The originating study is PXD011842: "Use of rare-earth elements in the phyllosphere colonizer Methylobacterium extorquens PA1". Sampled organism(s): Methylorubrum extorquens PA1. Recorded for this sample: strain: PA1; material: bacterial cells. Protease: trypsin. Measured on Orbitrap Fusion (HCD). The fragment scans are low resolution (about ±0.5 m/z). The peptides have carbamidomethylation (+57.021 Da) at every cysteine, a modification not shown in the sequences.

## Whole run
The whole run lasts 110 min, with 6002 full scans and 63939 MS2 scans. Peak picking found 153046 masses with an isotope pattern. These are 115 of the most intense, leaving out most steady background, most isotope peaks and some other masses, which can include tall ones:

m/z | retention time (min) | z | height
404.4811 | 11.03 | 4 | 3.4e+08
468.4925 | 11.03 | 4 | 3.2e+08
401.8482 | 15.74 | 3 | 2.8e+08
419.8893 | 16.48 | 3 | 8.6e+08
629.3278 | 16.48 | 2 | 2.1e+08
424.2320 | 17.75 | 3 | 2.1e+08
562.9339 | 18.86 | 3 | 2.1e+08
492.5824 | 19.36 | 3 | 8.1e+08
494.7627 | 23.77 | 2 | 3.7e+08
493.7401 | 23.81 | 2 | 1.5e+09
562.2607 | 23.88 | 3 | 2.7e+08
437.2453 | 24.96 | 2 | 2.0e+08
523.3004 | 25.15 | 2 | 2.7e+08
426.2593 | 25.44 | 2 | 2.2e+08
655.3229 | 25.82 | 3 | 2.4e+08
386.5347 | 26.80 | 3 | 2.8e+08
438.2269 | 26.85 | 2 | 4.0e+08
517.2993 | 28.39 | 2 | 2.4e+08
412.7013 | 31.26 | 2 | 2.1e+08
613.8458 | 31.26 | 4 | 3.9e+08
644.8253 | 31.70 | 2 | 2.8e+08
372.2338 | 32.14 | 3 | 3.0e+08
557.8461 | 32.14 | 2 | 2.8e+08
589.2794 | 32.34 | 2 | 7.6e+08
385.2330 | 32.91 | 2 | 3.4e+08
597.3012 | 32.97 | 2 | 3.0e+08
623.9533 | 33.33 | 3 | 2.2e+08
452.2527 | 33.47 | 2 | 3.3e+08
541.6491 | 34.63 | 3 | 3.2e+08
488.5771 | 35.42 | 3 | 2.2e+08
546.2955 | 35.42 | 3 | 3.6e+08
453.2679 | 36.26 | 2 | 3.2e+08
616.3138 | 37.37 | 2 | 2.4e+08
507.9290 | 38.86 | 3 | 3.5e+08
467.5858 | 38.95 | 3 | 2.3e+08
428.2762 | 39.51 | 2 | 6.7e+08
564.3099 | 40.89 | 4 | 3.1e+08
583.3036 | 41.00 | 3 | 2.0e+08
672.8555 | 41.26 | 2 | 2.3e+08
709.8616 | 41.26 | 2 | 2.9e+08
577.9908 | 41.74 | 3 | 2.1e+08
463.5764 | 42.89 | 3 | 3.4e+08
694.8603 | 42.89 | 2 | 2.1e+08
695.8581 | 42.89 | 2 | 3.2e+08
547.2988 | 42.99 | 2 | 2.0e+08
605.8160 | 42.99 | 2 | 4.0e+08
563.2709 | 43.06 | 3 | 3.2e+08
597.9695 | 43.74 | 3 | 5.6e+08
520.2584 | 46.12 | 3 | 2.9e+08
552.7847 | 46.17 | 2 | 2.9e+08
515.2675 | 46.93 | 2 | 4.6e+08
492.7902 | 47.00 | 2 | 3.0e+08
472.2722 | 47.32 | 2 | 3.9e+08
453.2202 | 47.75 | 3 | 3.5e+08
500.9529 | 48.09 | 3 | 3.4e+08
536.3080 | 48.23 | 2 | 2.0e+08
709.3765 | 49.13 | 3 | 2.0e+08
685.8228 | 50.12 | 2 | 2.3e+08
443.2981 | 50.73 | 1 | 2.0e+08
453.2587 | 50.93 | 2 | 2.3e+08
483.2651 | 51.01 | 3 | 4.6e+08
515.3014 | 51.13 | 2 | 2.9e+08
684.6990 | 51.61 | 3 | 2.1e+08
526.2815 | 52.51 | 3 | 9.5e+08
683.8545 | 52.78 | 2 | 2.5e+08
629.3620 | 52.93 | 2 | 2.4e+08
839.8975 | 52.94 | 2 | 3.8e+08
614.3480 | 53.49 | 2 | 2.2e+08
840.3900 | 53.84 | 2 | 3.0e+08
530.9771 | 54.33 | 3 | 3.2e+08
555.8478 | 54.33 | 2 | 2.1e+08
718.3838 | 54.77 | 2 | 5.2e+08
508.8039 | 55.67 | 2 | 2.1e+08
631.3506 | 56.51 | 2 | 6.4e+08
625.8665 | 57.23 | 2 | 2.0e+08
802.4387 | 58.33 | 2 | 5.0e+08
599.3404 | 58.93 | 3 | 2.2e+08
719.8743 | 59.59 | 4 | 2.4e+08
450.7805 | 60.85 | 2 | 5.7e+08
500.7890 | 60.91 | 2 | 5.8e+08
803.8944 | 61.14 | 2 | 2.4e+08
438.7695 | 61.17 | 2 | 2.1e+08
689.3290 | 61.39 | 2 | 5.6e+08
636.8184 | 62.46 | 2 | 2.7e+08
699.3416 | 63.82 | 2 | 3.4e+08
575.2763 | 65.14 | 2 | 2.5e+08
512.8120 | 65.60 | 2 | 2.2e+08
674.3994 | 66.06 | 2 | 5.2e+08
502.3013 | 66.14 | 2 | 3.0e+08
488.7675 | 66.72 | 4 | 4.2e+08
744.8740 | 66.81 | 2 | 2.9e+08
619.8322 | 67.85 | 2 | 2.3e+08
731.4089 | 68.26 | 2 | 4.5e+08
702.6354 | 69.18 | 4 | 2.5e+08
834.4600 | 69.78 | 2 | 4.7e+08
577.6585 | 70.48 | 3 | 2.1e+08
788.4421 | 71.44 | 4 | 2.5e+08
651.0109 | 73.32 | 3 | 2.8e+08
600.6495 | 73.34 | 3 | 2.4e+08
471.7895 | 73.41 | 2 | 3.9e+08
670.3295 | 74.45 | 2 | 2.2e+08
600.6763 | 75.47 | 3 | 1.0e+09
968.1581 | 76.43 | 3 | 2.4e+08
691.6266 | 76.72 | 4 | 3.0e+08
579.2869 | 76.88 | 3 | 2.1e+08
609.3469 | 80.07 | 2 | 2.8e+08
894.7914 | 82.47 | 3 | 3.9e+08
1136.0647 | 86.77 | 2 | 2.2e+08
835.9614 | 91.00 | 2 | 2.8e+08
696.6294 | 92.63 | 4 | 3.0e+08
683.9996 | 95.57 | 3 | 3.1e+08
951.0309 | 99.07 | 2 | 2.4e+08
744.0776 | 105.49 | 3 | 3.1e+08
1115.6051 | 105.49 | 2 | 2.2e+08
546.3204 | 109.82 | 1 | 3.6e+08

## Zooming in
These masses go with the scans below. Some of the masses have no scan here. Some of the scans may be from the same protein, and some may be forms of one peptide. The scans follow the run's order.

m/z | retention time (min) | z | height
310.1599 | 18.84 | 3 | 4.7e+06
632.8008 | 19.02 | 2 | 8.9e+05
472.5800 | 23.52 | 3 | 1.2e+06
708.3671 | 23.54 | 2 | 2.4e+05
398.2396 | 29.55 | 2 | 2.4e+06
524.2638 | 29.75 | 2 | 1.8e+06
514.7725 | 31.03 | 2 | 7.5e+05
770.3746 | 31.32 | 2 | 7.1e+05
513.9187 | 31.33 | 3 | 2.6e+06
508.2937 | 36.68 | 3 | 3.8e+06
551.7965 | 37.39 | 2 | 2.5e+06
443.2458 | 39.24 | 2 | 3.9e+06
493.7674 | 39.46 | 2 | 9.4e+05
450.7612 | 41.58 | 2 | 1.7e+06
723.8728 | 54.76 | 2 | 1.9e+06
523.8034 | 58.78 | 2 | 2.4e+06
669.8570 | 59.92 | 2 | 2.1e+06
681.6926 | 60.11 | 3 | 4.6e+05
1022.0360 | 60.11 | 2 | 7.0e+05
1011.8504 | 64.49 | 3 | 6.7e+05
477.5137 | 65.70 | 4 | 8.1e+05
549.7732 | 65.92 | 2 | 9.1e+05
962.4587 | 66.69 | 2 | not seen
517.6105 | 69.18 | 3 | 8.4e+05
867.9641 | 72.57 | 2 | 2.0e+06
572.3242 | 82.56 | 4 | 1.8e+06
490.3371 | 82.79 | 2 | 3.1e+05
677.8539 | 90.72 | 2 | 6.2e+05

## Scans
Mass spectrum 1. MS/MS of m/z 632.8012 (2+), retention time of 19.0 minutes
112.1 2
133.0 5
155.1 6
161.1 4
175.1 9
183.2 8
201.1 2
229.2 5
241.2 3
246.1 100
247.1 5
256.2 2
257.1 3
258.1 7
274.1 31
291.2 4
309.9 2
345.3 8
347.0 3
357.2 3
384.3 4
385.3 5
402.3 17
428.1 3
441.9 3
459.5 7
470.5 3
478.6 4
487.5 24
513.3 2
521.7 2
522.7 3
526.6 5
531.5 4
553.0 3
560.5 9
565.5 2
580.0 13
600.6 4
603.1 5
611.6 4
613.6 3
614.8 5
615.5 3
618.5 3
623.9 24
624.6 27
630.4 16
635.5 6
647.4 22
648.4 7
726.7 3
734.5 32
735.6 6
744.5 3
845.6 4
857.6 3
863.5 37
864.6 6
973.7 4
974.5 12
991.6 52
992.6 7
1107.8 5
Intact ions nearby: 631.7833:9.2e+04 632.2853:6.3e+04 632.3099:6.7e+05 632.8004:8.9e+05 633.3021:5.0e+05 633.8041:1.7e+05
Fragment annotation:
y1 +R: 175.1
y3 +AV: 345.3
y4 +N: 459.5
y5 +T: 560.5
y6 +S: 647.4
y7 +S: 734.5
y8 +E: 863.5
y9 +Q: 991.6
y10++ +I: 553.0
b3 +CIQ: 402.3
b4 +E: 531.5
b5 +S: 618.5
y6-NH3: 630.4
y8-H2O: 845.6
y9-H2O++: 487.5
b3-H2O: 384.3
b3-NH3: 385.3
b4-H2O: 513.3
a2: 246.1
b2 or y2: 274.1
b9-NH3 or y9-NH3: 974.5
p-H2O++: 623.9
y6 M+1: 648.4
y7 M+1: 735.6
y8 M+1: 864.6
y9 M+1: 992.6
Proposed peptide: CIQESSTNAVR 99%

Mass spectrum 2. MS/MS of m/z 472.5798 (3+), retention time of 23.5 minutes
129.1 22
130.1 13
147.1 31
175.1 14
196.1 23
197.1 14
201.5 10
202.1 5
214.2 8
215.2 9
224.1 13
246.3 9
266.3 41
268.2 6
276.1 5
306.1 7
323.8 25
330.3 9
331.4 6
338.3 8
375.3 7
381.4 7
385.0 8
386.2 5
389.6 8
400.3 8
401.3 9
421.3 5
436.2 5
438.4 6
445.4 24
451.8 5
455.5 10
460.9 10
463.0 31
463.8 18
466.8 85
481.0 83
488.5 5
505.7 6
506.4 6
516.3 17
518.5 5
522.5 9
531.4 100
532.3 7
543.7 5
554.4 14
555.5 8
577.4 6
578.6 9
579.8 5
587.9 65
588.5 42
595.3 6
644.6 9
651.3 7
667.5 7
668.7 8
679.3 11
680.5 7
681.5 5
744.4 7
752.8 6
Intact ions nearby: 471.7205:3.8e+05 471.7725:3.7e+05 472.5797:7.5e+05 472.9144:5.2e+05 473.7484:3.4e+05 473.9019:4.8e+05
Fragment annotation:
y1 +R: 175.1
y2 +A: 246.3
y4++ +ER: 266.3
y5++ +D: 323.8
y6++ +D: 381.4
y7++ +Q: 445.4
y8++ +A: 481.0
y10++ +LT: 587.9
y11++ +L: 644.6
b2-H2O: 224.1
b3-NH3: 338.3
a2: 214.2
y4 or y9++: 531.4
p-H2O+++: 466.8
Proposed peptide: QLLTAQDDERAR 99%

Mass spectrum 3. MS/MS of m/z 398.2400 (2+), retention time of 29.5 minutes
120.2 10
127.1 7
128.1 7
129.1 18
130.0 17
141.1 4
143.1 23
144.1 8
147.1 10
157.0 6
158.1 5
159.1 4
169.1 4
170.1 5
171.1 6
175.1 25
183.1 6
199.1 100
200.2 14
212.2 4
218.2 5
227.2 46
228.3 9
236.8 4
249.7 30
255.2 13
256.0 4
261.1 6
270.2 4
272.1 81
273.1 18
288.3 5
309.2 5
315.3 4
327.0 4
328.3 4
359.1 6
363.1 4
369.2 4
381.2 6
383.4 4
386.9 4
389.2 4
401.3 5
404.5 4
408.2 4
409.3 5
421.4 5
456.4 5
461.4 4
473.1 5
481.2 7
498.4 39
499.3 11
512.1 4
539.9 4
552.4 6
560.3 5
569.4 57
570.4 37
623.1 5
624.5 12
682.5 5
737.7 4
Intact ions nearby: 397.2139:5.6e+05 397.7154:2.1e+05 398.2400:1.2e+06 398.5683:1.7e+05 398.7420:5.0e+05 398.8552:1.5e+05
Fragment annotation:
y1 +R: 175.1
y2 +P: 272.1
y3 +E: 401.3
y4 +P: 498.4
y4++: 249.7
y5 +A: 569.4
y6 +I: 682.5
b2 +LI: 227.2
y2-NH3: 255.2
y4-NH3: 481.2
a2: 199.1
a3: 270.2
y4 M+1: 499.3
Proposed peptide: LIAPEPR 99%

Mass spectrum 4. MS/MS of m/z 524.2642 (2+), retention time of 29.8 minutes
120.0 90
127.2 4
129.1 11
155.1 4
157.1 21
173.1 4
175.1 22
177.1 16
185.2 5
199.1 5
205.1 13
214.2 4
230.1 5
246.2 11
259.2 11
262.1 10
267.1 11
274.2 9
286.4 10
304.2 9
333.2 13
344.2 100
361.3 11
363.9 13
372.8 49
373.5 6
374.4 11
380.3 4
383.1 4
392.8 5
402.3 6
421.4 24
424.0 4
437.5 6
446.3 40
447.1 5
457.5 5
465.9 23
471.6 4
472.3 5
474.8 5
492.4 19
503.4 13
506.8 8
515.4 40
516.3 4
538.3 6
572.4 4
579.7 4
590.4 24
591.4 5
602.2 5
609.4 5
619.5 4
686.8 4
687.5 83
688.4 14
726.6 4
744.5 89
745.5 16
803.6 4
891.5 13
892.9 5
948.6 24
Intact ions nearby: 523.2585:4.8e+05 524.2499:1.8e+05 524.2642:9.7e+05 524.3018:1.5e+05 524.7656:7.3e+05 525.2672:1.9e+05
Fragment annotation:
y1 +R: 175.1
y2 +A: 246.2
y3 +Q: 374.4
y4 +E: 503.4
y5 +S: 590.4
y6 +P: 687.5
y6++: 344.2
y7 +G: 744.5
y7++: 372.8
y8 +F: 891.5
y8++: 446.3
y9 +G: 948.6
y9++: 474.8
b2 +VG: 157.1
b3 +F: 304.2
b4 +G: 361.3
y5-H2O: 572.4
y7-H2O++: 363.9
y9-H2O++: 465.9
b3-H2O: 286.4
a2: 129.1
p-H2O++: 515.4
imm(F): 120.0
y5 M+1: 591.4
y6 M+1: 688.4
y7 M+1: 745.5
Proposed peptide: VGFGPSEQAR 99%

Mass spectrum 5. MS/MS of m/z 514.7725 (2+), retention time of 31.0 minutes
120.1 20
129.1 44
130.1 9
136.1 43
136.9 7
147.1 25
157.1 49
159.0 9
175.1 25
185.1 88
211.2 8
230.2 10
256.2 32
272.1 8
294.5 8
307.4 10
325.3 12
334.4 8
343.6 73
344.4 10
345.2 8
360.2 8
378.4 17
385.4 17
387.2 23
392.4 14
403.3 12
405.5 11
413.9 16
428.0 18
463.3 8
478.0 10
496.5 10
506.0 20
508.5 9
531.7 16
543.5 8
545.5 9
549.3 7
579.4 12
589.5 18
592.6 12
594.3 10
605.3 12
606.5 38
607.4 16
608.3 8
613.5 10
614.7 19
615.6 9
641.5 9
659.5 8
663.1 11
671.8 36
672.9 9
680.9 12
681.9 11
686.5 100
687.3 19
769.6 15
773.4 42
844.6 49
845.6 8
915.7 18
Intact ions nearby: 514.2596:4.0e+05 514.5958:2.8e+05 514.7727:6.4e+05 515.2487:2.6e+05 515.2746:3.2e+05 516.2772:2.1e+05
Fragment annotation:
y1 +R: 175.1
y3 +ID: 403.3
y5 +GE: 589.5
y6 +P: 686.5
y7 +S: 773.4
y8 +A: 844.6
y9 +A: 915.7
b2 +LA: 185.1
b3 +A: 256.2
y3-H2O: 385.4
b4-H2O: 325.3
a2 or y1-H2O: 157.1
y6++ or b4: 343.6
p-H2O++: 506.0
y6 M+1: 687.3
y8 M+1: 845.6
Proposed peptide: LAASPGEIDR 99%

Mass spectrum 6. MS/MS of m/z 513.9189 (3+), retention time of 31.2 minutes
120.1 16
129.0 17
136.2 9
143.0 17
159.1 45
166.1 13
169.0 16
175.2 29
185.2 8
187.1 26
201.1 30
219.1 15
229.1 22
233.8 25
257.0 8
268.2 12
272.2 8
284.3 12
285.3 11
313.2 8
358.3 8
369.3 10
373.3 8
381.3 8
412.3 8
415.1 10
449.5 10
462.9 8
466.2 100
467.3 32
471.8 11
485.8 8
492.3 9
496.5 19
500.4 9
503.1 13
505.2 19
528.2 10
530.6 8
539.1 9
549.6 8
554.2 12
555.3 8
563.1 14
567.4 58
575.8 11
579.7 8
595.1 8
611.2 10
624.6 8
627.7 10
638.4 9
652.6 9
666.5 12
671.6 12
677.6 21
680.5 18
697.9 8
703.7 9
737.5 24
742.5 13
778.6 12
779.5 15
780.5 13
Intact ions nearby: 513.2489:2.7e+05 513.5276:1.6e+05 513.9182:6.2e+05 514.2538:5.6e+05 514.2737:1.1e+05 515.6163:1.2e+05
Fragment annotation:
y1 +R: 175.2
y4 +PGH: 466.2
y5 +T: 567.4
y6 +I: 680.5
y7 +G: 737.5
y13++: 677.6
b2 +VS: 187.1
b4 +VE: 415.1
b3-H2O: 268.2
a2: 159.1
y3 or y7++: 369.3
y4 M+1: 467.3
Proposed peptide: VSVEDDGTGITPGHR 99%

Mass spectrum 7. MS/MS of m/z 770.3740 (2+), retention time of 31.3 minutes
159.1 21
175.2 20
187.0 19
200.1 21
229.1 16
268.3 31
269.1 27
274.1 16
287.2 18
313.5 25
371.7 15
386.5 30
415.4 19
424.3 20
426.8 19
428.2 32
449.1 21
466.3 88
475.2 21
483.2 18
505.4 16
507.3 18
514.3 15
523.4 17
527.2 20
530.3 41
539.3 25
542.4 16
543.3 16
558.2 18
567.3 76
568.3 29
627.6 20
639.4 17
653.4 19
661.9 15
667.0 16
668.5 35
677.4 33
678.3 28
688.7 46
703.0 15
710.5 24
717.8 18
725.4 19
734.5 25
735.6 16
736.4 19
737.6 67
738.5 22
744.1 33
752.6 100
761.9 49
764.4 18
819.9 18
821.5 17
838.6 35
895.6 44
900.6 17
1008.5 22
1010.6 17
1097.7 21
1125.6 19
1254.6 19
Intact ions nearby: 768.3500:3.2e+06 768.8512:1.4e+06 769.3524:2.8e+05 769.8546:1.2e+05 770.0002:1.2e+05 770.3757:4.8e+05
Same neutral mass as scan 6, at another charge and at about the same time. Shared peaks include that scan's b2, b4, y1, y4, y5, y7 and y13++.
Fragment annotation:
y1 +R: 175.2
y4 +PGH: 466.3
y5 +T: 567.3
y7 +GI: 737.6
y8 +T: 838.6
y9 +G: 895.6
y10 +D: 1010.6
y11 +D: 1125.6
y12 +E: 1254.6
y13++ +V: 677.4
b2 +VS: 187.0
b4 +VE: 415.4
b5 +D: 530.3
y8-NH3: 821.5
b3-H2O: 268.3
a2: 159.1
y5 M+1: 568.3
y7 M+1: 738.5
Proposed peptide: VSVEDDGTGITPGHR 99%

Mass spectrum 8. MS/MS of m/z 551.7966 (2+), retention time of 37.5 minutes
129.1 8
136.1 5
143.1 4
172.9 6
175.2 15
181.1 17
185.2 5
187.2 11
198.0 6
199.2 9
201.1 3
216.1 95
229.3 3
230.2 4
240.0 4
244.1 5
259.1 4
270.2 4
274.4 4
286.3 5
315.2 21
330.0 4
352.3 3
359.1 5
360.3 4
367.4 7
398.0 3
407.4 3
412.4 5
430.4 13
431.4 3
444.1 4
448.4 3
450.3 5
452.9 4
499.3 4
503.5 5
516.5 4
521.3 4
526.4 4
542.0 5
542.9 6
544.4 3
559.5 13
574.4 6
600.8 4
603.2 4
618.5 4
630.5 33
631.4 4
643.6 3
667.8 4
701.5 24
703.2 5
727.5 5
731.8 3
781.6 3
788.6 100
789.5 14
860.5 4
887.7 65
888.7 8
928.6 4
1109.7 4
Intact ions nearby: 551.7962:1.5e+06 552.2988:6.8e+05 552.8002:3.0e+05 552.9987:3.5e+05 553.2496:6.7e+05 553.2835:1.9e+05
Fragment annotation:
y1 +R: 175.2
y4 +AAL: 430.4
y5 +E: 559.5
y6 +A: 630.5
y7 +A: 701.5
y8 +S: 788.6
y9 +V: 887.7
b2 +SQ: 216.1
b3 +V: 315.2
b6 +SAA: 544.4
b10: 928.6
y2-H2O: 270.2
y4-H2O: 412.4
b2-NH3: 199.2
b6-H2O: 526.4
p-H2O++: 542.9
y4 M+1: 431.4
y6 M+1: 631.4
y8 M+1: 789.5
y9 M+1: 888.7
Proposed peptide: SQVSAAEAALR 99%

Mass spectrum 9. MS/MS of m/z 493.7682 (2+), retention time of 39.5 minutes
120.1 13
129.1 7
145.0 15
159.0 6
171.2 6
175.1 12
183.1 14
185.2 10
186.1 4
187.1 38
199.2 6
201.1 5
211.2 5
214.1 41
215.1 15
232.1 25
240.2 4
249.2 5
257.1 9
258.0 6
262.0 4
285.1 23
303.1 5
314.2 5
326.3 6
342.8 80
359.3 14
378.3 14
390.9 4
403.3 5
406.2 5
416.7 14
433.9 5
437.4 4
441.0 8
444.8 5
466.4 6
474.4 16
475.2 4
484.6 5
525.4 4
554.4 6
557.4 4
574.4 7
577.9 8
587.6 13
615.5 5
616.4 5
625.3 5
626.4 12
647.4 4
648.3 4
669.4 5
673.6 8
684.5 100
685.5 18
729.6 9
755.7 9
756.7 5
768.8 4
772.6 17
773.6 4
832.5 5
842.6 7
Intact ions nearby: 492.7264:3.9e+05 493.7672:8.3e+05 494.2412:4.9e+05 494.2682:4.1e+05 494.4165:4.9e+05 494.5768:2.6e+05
Fragment annotation:
y1 +R: 175.1
y3 +AI: 359.3
y4 +D: 474.4
y5 +L: 587.6
y6 +P: 684.5
y6++: 342.8
y7 +A: 755.7
y7++: 378.3
y8 +S: 842.6
b2 +SG: 145.0
b3 +S: 232.1
b4 +A: 303.1
b3-H2O: 214.1
b4-H2O: 285.1
y4 M+1: 475.2
y6 M+1: 685.5
y7 M+1: 756.7
Proposed peptide: SGSAPLDAIR 99%

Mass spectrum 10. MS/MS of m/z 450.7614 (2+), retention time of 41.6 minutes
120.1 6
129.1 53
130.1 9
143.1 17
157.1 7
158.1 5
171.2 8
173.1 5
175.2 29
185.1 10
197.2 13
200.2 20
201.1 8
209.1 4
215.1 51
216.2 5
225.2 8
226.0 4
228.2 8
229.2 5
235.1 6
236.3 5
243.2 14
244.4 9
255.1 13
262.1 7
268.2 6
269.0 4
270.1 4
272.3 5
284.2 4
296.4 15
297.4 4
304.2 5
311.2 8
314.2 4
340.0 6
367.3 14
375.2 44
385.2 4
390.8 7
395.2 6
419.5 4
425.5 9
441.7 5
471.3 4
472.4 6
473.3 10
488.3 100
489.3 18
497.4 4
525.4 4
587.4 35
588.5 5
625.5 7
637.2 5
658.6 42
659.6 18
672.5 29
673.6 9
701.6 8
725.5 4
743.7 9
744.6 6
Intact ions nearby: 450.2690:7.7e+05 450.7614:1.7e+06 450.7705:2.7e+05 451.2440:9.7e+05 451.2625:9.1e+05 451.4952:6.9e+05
Fragment annotation:
y1 +R: 175.2
y2 +E: 304.2
y3 +A: 375.2
y4 +I: 488.3
y5 +V: 587.4
y6 +A: 658.6
b2 +EL: 243.2
b3 +A: 314.2
y1-H2O: 157.1
y4-NH3: 471.3
b2-H2O: 225.2
b3-H2O: 296.4
b4-H2O: 395.2
a2: 215.1
a4: 385.2
y4 M+1: 489.3
y5 M+1: 588.5
y6 M+1: 659.6
Proposed peptide: ELAVIAER 99%

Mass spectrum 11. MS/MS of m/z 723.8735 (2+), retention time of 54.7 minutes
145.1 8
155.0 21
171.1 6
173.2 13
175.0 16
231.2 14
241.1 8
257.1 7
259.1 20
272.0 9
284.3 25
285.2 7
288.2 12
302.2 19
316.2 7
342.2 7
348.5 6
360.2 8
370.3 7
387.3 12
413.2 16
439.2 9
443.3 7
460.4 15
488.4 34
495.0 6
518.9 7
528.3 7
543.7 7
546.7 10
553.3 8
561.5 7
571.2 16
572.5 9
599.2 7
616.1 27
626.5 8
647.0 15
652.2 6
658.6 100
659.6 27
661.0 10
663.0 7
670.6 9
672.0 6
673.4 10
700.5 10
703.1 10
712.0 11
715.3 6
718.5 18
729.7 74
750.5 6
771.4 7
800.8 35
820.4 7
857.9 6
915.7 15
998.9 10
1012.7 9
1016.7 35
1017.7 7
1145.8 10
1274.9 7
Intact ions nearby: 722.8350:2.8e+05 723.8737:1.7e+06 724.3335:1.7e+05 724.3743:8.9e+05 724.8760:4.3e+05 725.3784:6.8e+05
Fragment annotation:
y1 +R: 175.0
y2 +L: 288.2
y3 +V: 387.3
y4 +T: 488.4
y6 +GL: 658.6
y7 +A: 729.7
y8 +A: 800.8
y9 +D: 915.7
y10 +T: 1016.7
y11 +E: 1145.8
y12 +E: 1274.9
b2 +AT: 173.2
b3 +E: 302.2
b7: 718.5
y3-NH3: 370.3
b3-H2O: 284.3
b4-H2O: 413.2
b7-H2O: 700.5
b8-H2O: 771.4
a2: 145.1
y6 M+1: 659.6
y10 M+1: 1017.7
Proposed peptide: ATEETDAAGLTVLR 99%

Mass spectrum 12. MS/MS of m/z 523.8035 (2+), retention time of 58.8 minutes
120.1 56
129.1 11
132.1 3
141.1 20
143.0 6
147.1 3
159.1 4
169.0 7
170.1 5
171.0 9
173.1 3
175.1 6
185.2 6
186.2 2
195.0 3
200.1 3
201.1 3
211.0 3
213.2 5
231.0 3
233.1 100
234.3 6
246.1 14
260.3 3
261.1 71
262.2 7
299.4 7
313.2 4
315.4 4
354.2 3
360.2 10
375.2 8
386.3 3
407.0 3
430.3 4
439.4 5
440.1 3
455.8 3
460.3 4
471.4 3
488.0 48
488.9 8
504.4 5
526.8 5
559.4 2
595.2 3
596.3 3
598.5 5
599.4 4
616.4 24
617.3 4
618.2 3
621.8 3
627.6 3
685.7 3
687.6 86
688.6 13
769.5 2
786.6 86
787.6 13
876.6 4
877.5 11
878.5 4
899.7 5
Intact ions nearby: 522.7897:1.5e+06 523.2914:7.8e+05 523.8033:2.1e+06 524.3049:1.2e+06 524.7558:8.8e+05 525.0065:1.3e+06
Fragment annotation:
y1 +R: 175.1
y2 +A: 246.1
y3 +E: 375.2
y5 +QL: 616.4
y6 +A: 687.6
y7 +V: 786.6
b2 +FL: 261.1
b3 +V: 360.2
b5 +AQ: 559.4
a2: 233.1
y5 M+1: 617.3
y6 M+1: 688.6
y7 M+1: 787.6
Proposed peptide: FLVAQLEAR 99%

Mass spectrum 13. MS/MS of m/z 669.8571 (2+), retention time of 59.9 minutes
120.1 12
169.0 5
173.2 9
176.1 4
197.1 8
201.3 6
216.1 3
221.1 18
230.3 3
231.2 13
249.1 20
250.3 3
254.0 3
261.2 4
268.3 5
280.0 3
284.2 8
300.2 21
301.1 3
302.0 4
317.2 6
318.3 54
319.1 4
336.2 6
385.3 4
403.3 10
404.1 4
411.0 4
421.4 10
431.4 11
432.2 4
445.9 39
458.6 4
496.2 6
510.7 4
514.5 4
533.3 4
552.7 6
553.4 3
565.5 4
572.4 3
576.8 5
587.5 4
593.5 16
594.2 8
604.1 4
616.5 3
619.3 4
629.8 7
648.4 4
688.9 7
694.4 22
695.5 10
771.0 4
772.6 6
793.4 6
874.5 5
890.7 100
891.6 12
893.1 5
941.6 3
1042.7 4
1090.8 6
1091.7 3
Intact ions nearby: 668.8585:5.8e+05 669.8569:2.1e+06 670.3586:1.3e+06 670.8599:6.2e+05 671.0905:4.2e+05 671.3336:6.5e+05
Fragment annotation:
y4: 496.2
y5 +P: 593.5
y6 +T: 694.4
y7 +V: 793.4
y8 +P: 890.7
y8++: 445.9
y10 +SL: 1090.8
b2 +FT: 249.1
b3 +S: 336.2
b2-H2O: 231.2
b3-H2O: 318.3
b4-H2O: 431.4
a2: 221.1
a4: 421.4
b4-H2O M+1: 432.2
y6 M+1: 695.5
y8 M+1: 891.6
y10 M+1: 1091.7
Proposed peptide: FTSLPVTPYSAR 99%

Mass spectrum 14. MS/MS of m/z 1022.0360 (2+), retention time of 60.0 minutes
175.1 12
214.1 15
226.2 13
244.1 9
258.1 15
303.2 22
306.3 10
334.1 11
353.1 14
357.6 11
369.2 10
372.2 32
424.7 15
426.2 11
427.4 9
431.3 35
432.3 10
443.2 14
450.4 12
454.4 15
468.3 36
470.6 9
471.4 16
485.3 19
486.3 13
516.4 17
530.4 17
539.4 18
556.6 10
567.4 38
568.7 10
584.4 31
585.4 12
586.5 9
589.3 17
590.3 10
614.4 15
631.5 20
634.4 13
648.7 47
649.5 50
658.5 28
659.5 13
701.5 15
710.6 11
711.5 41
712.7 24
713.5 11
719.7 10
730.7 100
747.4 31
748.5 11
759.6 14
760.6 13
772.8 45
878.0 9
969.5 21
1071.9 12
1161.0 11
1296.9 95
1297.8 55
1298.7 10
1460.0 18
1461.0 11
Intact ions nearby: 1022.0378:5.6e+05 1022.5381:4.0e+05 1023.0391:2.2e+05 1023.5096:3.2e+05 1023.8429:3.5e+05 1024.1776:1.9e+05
Fragment annotation:
y1 +R: 175.1
y2 +Q: 303.2
y3 +Q: 431.3
y4 +V: 530.4
y6 +GA: 658.5
y7 +T: 759.6
y10 +AQI: 1071.9
y12 +PQ: 1296.9
y13 +Y: 1460.0
y13++: 730.7
b2 +VN: 214.1
b5 +EGA: 471.4
b6 +L: 584.4
b7 +Y: 747.4
b5-NH3: 454.4
b6-NH3: 567.4
a6: 556.6
y3 M+1: 432.3
b6 M+1: 585.4
y6 M+1: 659.5
b7 M+1: 748.5
y12 M+1: 1297.8
y13 M+1: 1461.0
Proposed peptide: VNEGALYPQAQITGAVQQR 99%

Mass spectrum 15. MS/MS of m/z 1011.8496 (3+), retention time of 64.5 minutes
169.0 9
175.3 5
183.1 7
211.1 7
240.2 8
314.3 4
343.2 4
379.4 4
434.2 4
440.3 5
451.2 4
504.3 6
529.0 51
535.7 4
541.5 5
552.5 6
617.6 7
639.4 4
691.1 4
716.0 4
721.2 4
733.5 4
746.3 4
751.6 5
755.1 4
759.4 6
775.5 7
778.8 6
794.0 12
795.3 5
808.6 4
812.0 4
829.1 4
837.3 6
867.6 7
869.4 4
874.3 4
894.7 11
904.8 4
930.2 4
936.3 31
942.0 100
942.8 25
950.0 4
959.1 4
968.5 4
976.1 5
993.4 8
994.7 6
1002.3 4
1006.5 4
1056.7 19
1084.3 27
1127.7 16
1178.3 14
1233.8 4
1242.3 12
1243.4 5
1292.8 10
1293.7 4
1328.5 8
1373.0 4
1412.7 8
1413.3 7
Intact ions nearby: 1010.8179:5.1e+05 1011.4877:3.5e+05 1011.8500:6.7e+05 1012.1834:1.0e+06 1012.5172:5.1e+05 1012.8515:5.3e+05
Fragment annotation:
y1 +R: 175.3
y5: 617.6
y9: 1056.7
y9++: 529.0
y20++: 1084.3
y21++ +S: 1127.7
y22++ +T: 1178.3
y23++ +Q: 1242.3
y24++ +T: 1292.8
y25++ +A: 1328.5
y27+++ +PA: 942.0
b2 +PI: 211.1
b4 +PA: 379.4
b9: 867.6
b27++: 1373.0
y17++ or y27-H2O+++: 936.3
Proposed peptide: PIPAATQTSPTPLMAQSVADPNLDKAQDR 98%

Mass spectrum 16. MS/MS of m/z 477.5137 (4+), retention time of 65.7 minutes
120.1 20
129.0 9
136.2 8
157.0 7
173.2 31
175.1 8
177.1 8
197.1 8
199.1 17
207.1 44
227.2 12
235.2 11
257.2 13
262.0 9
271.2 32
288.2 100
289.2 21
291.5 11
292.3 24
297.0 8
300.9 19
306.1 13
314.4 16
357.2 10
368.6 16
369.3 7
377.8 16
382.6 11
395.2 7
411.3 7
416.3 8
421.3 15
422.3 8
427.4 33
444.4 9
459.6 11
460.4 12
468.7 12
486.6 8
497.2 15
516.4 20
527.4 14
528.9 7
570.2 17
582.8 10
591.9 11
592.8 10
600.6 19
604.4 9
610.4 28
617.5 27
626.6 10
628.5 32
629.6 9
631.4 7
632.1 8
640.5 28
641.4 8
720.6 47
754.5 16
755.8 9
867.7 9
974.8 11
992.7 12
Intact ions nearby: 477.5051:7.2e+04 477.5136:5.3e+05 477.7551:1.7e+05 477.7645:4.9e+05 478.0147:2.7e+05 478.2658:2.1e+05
Fragment annotation:
y1 +R: 175.1
y2 +L: 288.2
y4 +LD: 516.4
y5 +T: 617.5
y6 +H: 754.5
y6++: 377.8
y9++ +SVL: 527.4
y10++ +E: 591.9
y10+++: 395.2
y11++ +P: 640.5
y11+++: 427.4
b3 +SLR: 357.2
b4 +S: 444.4
b6 +PS: 628.5
y11-H2O++: 631.4
b6-H2O: 610.4
a2: 173.2
a4: 416.3
b5++ or y2-NH3: 271.2
b6 M+1: 629.6
Proposed peptide: SLRSPSPESVLHTLDLR 99%

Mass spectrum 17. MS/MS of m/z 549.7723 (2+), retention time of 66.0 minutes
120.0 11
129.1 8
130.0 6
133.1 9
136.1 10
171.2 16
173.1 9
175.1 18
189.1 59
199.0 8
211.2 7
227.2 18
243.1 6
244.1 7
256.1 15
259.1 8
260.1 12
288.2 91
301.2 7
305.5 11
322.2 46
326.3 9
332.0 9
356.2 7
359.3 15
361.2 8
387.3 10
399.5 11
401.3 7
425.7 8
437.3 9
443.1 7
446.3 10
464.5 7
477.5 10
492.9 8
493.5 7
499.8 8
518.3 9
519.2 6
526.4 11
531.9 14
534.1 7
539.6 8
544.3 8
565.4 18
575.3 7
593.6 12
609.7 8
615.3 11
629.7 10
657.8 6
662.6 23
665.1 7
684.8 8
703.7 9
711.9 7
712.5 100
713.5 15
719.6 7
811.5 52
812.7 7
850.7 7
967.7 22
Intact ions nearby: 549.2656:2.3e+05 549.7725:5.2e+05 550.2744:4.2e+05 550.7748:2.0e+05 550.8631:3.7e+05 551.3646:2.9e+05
Fragment annotation:
y1 +R: 175.1
y2 +F: 322.2
y3 +D: 437.3
y4 +Q: 565.4
y5 +F: 712.5
y6 +V: 811.5
y8 +GV: 967.7
b2 +MG: 189.1
b3 +V: 288.2
b4 +V: 387.3
b2-H2O: 171.2
a3: 260.1
a4: 359.3
imm(F): 120.0
y5 M+1: 713.5
y6 M+1: 812.7
Proposed peptide: MGVVFQDFR 99%

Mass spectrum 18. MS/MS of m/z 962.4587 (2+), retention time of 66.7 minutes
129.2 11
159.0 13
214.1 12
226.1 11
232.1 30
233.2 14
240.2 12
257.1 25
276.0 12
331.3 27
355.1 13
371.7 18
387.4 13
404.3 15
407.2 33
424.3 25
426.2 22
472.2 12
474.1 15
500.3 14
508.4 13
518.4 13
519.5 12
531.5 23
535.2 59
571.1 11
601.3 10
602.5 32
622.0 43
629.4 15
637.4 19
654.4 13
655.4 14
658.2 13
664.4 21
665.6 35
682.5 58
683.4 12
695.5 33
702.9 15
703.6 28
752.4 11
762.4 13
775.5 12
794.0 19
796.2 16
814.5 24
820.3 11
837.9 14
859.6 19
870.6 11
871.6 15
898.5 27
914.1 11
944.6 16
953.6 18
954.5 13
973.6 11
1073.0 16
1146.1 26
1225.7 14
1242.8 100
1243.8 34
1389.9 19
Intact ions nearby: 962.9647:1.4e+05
Fragment annotation:
y2 +GR: 232.1
y3 +V: 331.3
y5 +SI: 531.5
y6 +A: 602.5
y7 +T: 703.6
y9 +GV: 859.6
y10 +N: 973.6
y13 +PGD: 1242.8
y13++: 622.0
y14 +F: 1389.9
y14++: 695.5
b3 +YDQ: 407.2
b4 +Q: 535.2
b5 +F: 682.5
y13-NH3: 1225.7
b4-NH3: 518.4
b5-H2O: 664.4
b5-NH3: 665.6
b6-NH3: 762.4
a5: 654.4
p-H2O++: 953.6
b5 M+1: 683.4
y13 M+1: 1243.8
Proposed peptide: YDQQFPGDNGVTASIVGR 90%

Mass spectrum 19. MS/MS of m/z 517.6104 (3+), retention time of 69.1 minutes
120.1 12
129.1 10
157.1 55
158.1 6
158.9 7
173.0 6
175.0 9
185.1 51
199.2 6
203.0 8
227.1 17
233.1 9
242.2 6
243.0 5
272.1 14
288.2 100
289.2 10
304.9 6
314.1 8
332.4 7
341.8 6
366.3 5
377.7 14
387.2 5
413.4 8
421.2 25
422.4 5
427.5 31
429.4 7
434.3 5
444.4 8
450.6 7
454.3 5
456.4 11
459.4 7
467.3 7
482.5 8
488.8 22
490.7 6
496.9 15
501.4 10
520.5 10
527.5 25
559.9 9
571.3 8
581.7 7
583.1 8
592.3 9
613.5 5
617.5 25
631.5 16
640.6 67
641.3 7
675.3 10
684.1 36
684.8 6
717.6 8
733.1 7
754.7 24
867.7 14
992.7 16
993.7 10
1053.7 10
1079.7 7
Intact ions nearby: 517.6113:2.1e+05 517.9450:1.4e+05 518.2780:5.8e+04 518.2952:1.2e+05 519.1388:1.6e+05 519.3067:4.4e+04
Against scan 16, the neutral mass is about 356.22 Da lighter. Recurring here: scan 16's y2, y5, y6, y6++, y9++, y10++, y11++ and y11+++. Shifted by that mass: that scan's b6 to 272.1 (b3 here).
Fragment annotation:
y1 +R: 175.0
y2 +L: 288.2
y5 +TLD: 617.5
y6 +H: 754.7
y6++: 377.7
y7 +L: 867.7
y7++: 434.3
y9 +SV: 1053.7
y9++: 527.5
y10++ +E: 592.3
y11++ +P: 640.6
y11+++: 427.5
y12++ +S: 684.1
y12+++: 456.4
y13+++ +P: 488.8
b2 +SP: 185.1
b3 +S: 272.1
y11-H2O++: 631.5
a2 or y1-H2O: 157.1
Proposed peptide: SPSPESVLHTLDLR 99%

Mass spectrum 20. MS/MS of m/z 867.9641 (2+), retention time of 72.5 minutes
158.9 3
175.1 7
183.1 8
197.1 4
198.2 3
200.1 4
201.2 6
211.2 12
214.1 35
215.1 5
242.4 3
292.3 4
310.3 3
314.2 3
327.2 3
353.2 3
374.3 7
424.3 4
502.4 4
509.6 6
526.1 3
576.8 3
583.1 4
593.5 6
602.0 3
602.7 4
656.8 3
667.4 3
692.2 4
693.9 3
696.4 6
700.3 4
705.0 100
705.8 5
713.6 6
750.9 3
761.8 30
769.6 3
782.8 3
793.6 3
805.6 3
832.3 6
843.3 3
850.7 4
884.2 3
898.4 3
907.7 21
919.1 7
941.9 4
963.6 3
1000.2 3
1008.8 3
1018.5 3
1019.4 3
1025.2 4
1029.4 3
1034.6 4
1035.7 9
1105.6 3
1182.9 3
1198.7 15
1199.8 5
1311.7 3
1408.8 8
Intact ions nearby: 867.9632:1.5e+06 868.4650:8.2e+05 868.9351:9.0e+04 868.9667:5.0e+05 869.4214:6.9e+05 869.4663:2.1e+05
Fragment annotation:
y1 +R: 175.1
y5: 593.5
y7 +AE: 793.6
y8 +G: 850.7
y9 +G: 907.7
y10 +Q: 1035.7
y11 +Y: 1198.7
y12 +L: 1311.7
y13 +P: 1408.8
y13++: 705.0
y14++ +I: 761.8
b2 +VN: 214.1
b3 +I: 327.2
b4 +P: 424.3
b2-NH3: 197.1
b3-NH3: 310.3
y11 M+1: 1199.8
Proposed peptide: VNIPLYQGGAEYAAIR 99%

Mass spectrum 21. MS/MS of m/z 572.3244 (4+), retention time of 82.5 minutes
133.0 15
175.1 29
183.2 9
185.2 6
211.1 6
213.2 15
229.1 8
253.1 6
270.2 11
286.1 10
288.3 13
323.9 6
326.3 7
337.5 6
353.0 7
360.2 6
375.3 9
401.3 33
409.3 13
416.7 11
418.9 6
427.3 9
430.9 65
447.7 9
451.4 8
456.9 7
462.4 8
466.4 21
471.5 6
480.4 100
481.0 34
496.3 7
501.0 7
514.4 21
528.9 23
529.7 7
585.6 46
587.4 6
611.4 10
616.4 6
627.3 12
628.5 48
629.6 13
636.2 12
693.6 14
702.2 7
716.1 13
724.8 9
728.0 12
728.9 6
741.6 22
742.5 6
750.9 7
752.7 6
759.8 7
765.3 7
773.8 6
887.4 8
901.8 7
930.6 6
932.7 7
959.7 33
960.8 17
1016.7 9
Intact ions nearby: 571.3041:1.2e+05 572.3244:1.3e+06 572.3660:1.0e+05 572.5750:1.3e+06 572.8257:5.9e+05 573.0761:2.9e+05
Fragment annotation:
y1 +R: 175.1
y2 +L: 288.3
y3 +L: 401.3
y4 +L: 514.4
y5 +N: 628.5
y6 +L: 741.6
y7++ +C: 451.4
y8 +D: 1016.7
b2 +LR: 270.2
b8++: 430.9
b9 +V: 959.7
b9++: 480.4
b10++ +P: 528.9
b11++ +L: 585.6
b12++ +T: 636.2
b13++ +D: 693.6
y4-H2O: 496.3
y5-NH3: 611.4
y5 M+1: 629.6
y6 M+1: 742.5
Proposed peptide: LRPHGLGEVPLTDCLNLLLR 99%

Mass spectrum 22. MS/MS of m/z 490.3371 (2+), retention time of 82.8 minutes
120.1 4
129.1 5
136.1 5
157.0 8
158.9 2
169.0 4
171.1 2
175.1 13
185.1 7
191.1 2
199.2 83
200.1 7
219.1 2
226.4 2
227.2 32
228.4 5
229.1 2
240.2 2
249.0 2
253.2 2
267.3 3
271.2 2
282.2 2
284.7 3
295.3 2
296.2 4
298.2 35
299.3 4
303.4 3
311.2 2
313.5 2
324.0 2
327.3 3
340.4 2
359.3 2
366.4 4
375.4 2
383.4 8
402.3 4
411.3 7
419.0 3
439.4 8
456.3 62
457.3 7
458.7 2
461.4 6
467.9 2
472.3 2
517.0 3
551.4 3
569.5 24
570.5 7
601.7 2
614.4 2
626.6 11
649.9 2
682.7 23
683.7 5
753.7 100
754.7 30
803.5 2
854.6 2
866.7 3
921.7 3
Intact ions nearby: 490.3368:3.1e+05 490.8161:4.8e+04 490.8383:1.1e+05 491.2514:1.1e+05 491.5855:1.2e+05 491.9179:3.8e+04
Fragment annotation:
y1 +R: 175.1
y3 +AL: 359.3
y4 +P: 456.3
y5 +L: 569.5
y6 +L: 682.7
y7 +A: 753.7
y8 +I: 866.7
b2 +LI: 227.2
b3 +A: 298.2
b4 +L: 411.3
y2-NH3: 271.2
y4-NH3: 439.4
y5-H2O: 551.4
a2: 199.2
a4: 383.4
y4 M+1: 457.3
y5 M+1: 570.5
y6 M+1: 683.7
y7 M+1: 754.7
Proposed peptide: LIALLPALR 99%

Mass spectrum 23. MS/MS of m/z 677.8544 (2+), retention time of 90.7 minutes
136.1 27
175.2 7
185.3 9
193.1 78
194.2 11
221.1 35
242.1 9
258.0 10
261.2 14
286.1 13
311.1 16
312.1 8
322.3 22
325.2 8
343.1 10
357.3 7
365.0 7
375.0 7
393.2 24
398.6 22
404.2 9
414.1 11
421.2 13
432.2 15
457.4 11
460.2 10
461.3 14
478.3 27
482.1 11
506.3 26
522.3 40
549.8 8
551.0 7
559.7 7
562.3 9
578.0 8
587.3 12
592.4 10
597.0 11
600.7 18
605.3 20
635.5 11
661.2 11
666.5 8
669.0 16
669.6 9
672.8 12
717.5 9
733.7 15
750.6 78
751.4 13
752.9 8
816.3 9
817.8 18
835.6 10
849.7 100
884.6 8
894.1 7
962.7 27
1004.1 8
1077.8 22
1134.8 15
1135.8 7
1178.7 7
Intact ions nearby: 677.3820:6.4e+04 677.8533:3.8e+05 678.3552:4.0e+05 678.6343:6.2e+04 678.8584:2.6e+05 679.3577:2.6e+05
Fragment annotation:
y1 +R: 175.2
y2 +F: 322.3
y3 +V: 421.2
y4 +T: 522.3
y5 +L: 635.5
y6 +D: 750.6
y7 +V: 849.7
y8 +I: 962.7
y8++: 482.1
y9 +D: 1077.8
y10 +G: 1134.8
b2 +GY: 221.1
b4 +GD: 393.2
b5 +I: 506.3
b6 +V: 605.3
y3-NH3: 404.2
b4-H2O: 375.0
b6-H2O: 587.3
a2: 193.1
a5: 478.3
p-H2O++: 669.0
imm(Y): 136.1
y10 M+1: 1135.8
Proposed peptide: GYGDIVDLTVFR 99%

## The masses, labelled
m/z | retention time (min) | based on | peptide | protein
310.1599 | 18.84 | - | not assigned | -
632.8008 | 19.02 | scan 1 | CIQESSTNAVR | Oxygen sensor histidine kinase NreB (B7KSL3)
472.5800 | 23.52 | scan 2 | QLLTAQDDERAR | Oxygen sensor histidine kinase NreB (B7KSL3)
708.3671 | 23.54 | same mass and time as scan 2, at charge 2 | QLLTAQDDERAR | Oxygen sensor histidine kinase NreB (B7KSL3)
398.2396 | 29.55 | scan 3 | LIAPEPR | Oxygen sensor histidine kinase NreB (B7KSL3)
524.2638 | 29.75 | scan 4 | VGFGPSEQAR | Oxygen sensor histidine kinase NreB (B7KSL3)
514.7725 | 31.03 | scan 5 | LAASPGEIDR | Oxygen sensor histidine kinase NreB (B7KSL3)
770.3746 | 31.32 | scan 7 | VSVEDDGTGITPGHR | Oxygen sensor histidine kinase NreB (B7KSL3)
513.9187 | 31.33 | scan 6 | VSVEDDGTGITPGHR | Oxygen sensor histidine kinase NreB (B7KSL3)
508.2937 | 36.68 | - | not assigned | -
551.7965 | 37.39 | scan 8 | SQVSAAEAALR | TolC family outer membrane protein (A0AAX3WGI4)
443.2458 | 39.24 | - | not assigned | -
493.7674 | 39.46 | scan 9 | SGSAPLDAIR | Putative diacylglycerol kinase (A0A2N9AUN2)
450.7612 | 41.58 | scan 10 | ELAVIAER | Oxygen sensor histidine kinase NreB (B7KSL3)
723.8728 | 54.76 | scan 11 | ATEETDAAGLTVLR | a variant or close relative of Oxygen sensor histidine kinase NreB (B7KSL3)
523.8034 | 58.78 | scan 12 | FLVAQLEAR | NAD(P)H-dependent oxidoreductase (A0AAX3WPH6)
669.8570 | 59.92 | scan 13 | FTSLPVTPYSAR | TolC family outer membrane protein (A0AAX3WGI4)
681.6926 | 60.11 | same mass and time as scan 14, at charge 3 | VNEGALYPQAQITGAVQQR | TolC family outer membrane protein (A0AAX3WGI4)
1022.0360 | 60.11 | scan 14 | VNEGALYPQAQITGAVQQR | TolC family outer membrane protein (A0AAX3WGI4)
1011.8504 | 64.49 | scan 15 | PIPAATQTSPTPLMAQSVADPNLDKAQDR | Oxygen sensor histidine kinase NreB (B7KSL3)
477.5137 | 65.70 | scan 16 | SLRSPSPESVLHTLDLR | Oxygen sensor histidine kinase NreB (B7KSL3)
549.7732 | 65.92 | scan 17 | MGVVFQDFR | ftsE
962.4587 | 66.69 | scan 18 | YDQQFPGDNGVTASIVGR | TolC family outer membrane protein (A0AAX3WGI4)
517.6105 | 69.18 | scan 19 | SPSPESVLHTLDLR | Oxygen sensor histidine kinase NreB (B7KSL3)
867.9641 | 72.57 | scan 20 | VNIPLYQGGAEYAAIR | TolC family outer membrane protein (A0AAX3WGI4)
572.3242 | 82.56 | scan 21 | LRPHGLGEVPLTDCLNLLLR | Oxygen sensor histidine kinase NreB (B7KSL3)
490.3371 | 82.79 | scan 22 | LIALLPALR | Putative diacylglycerol kinase (A0A2N9AUN2)
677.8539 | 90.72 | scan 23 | GYGDIVDLTVFR | Oxygen sensor histidine kinase NreB (B7KSL3)

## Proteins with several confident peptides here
- Scans 1, 2, 3, 4, 5, 6, 7, 10, 11, 15, 16, 19, 21 and 23: 13 peptides of Oxygen sensor histidine kinase NreB (Mchl_4916, B7KSL3, Methylorubrum extorquens) or of its close relatives.
- Scans 8, 13, 14, 18 and 20: 5 peptides of TolC family outer membrane protein (KEC54_26850, A0AAX3WGI4, Methylorubrum extorquens). These scans cover residues 242-252, 313-365 and 473-484 of its 503 residues.
- Scans 9 and 22: 2 peptides of Putative diacylglycerol kinase (TK0001_4434, A0A2N9AUN2, Methylorubrum extorquens). These scans cover residues 22-31 and 232-240 of its 309 residues.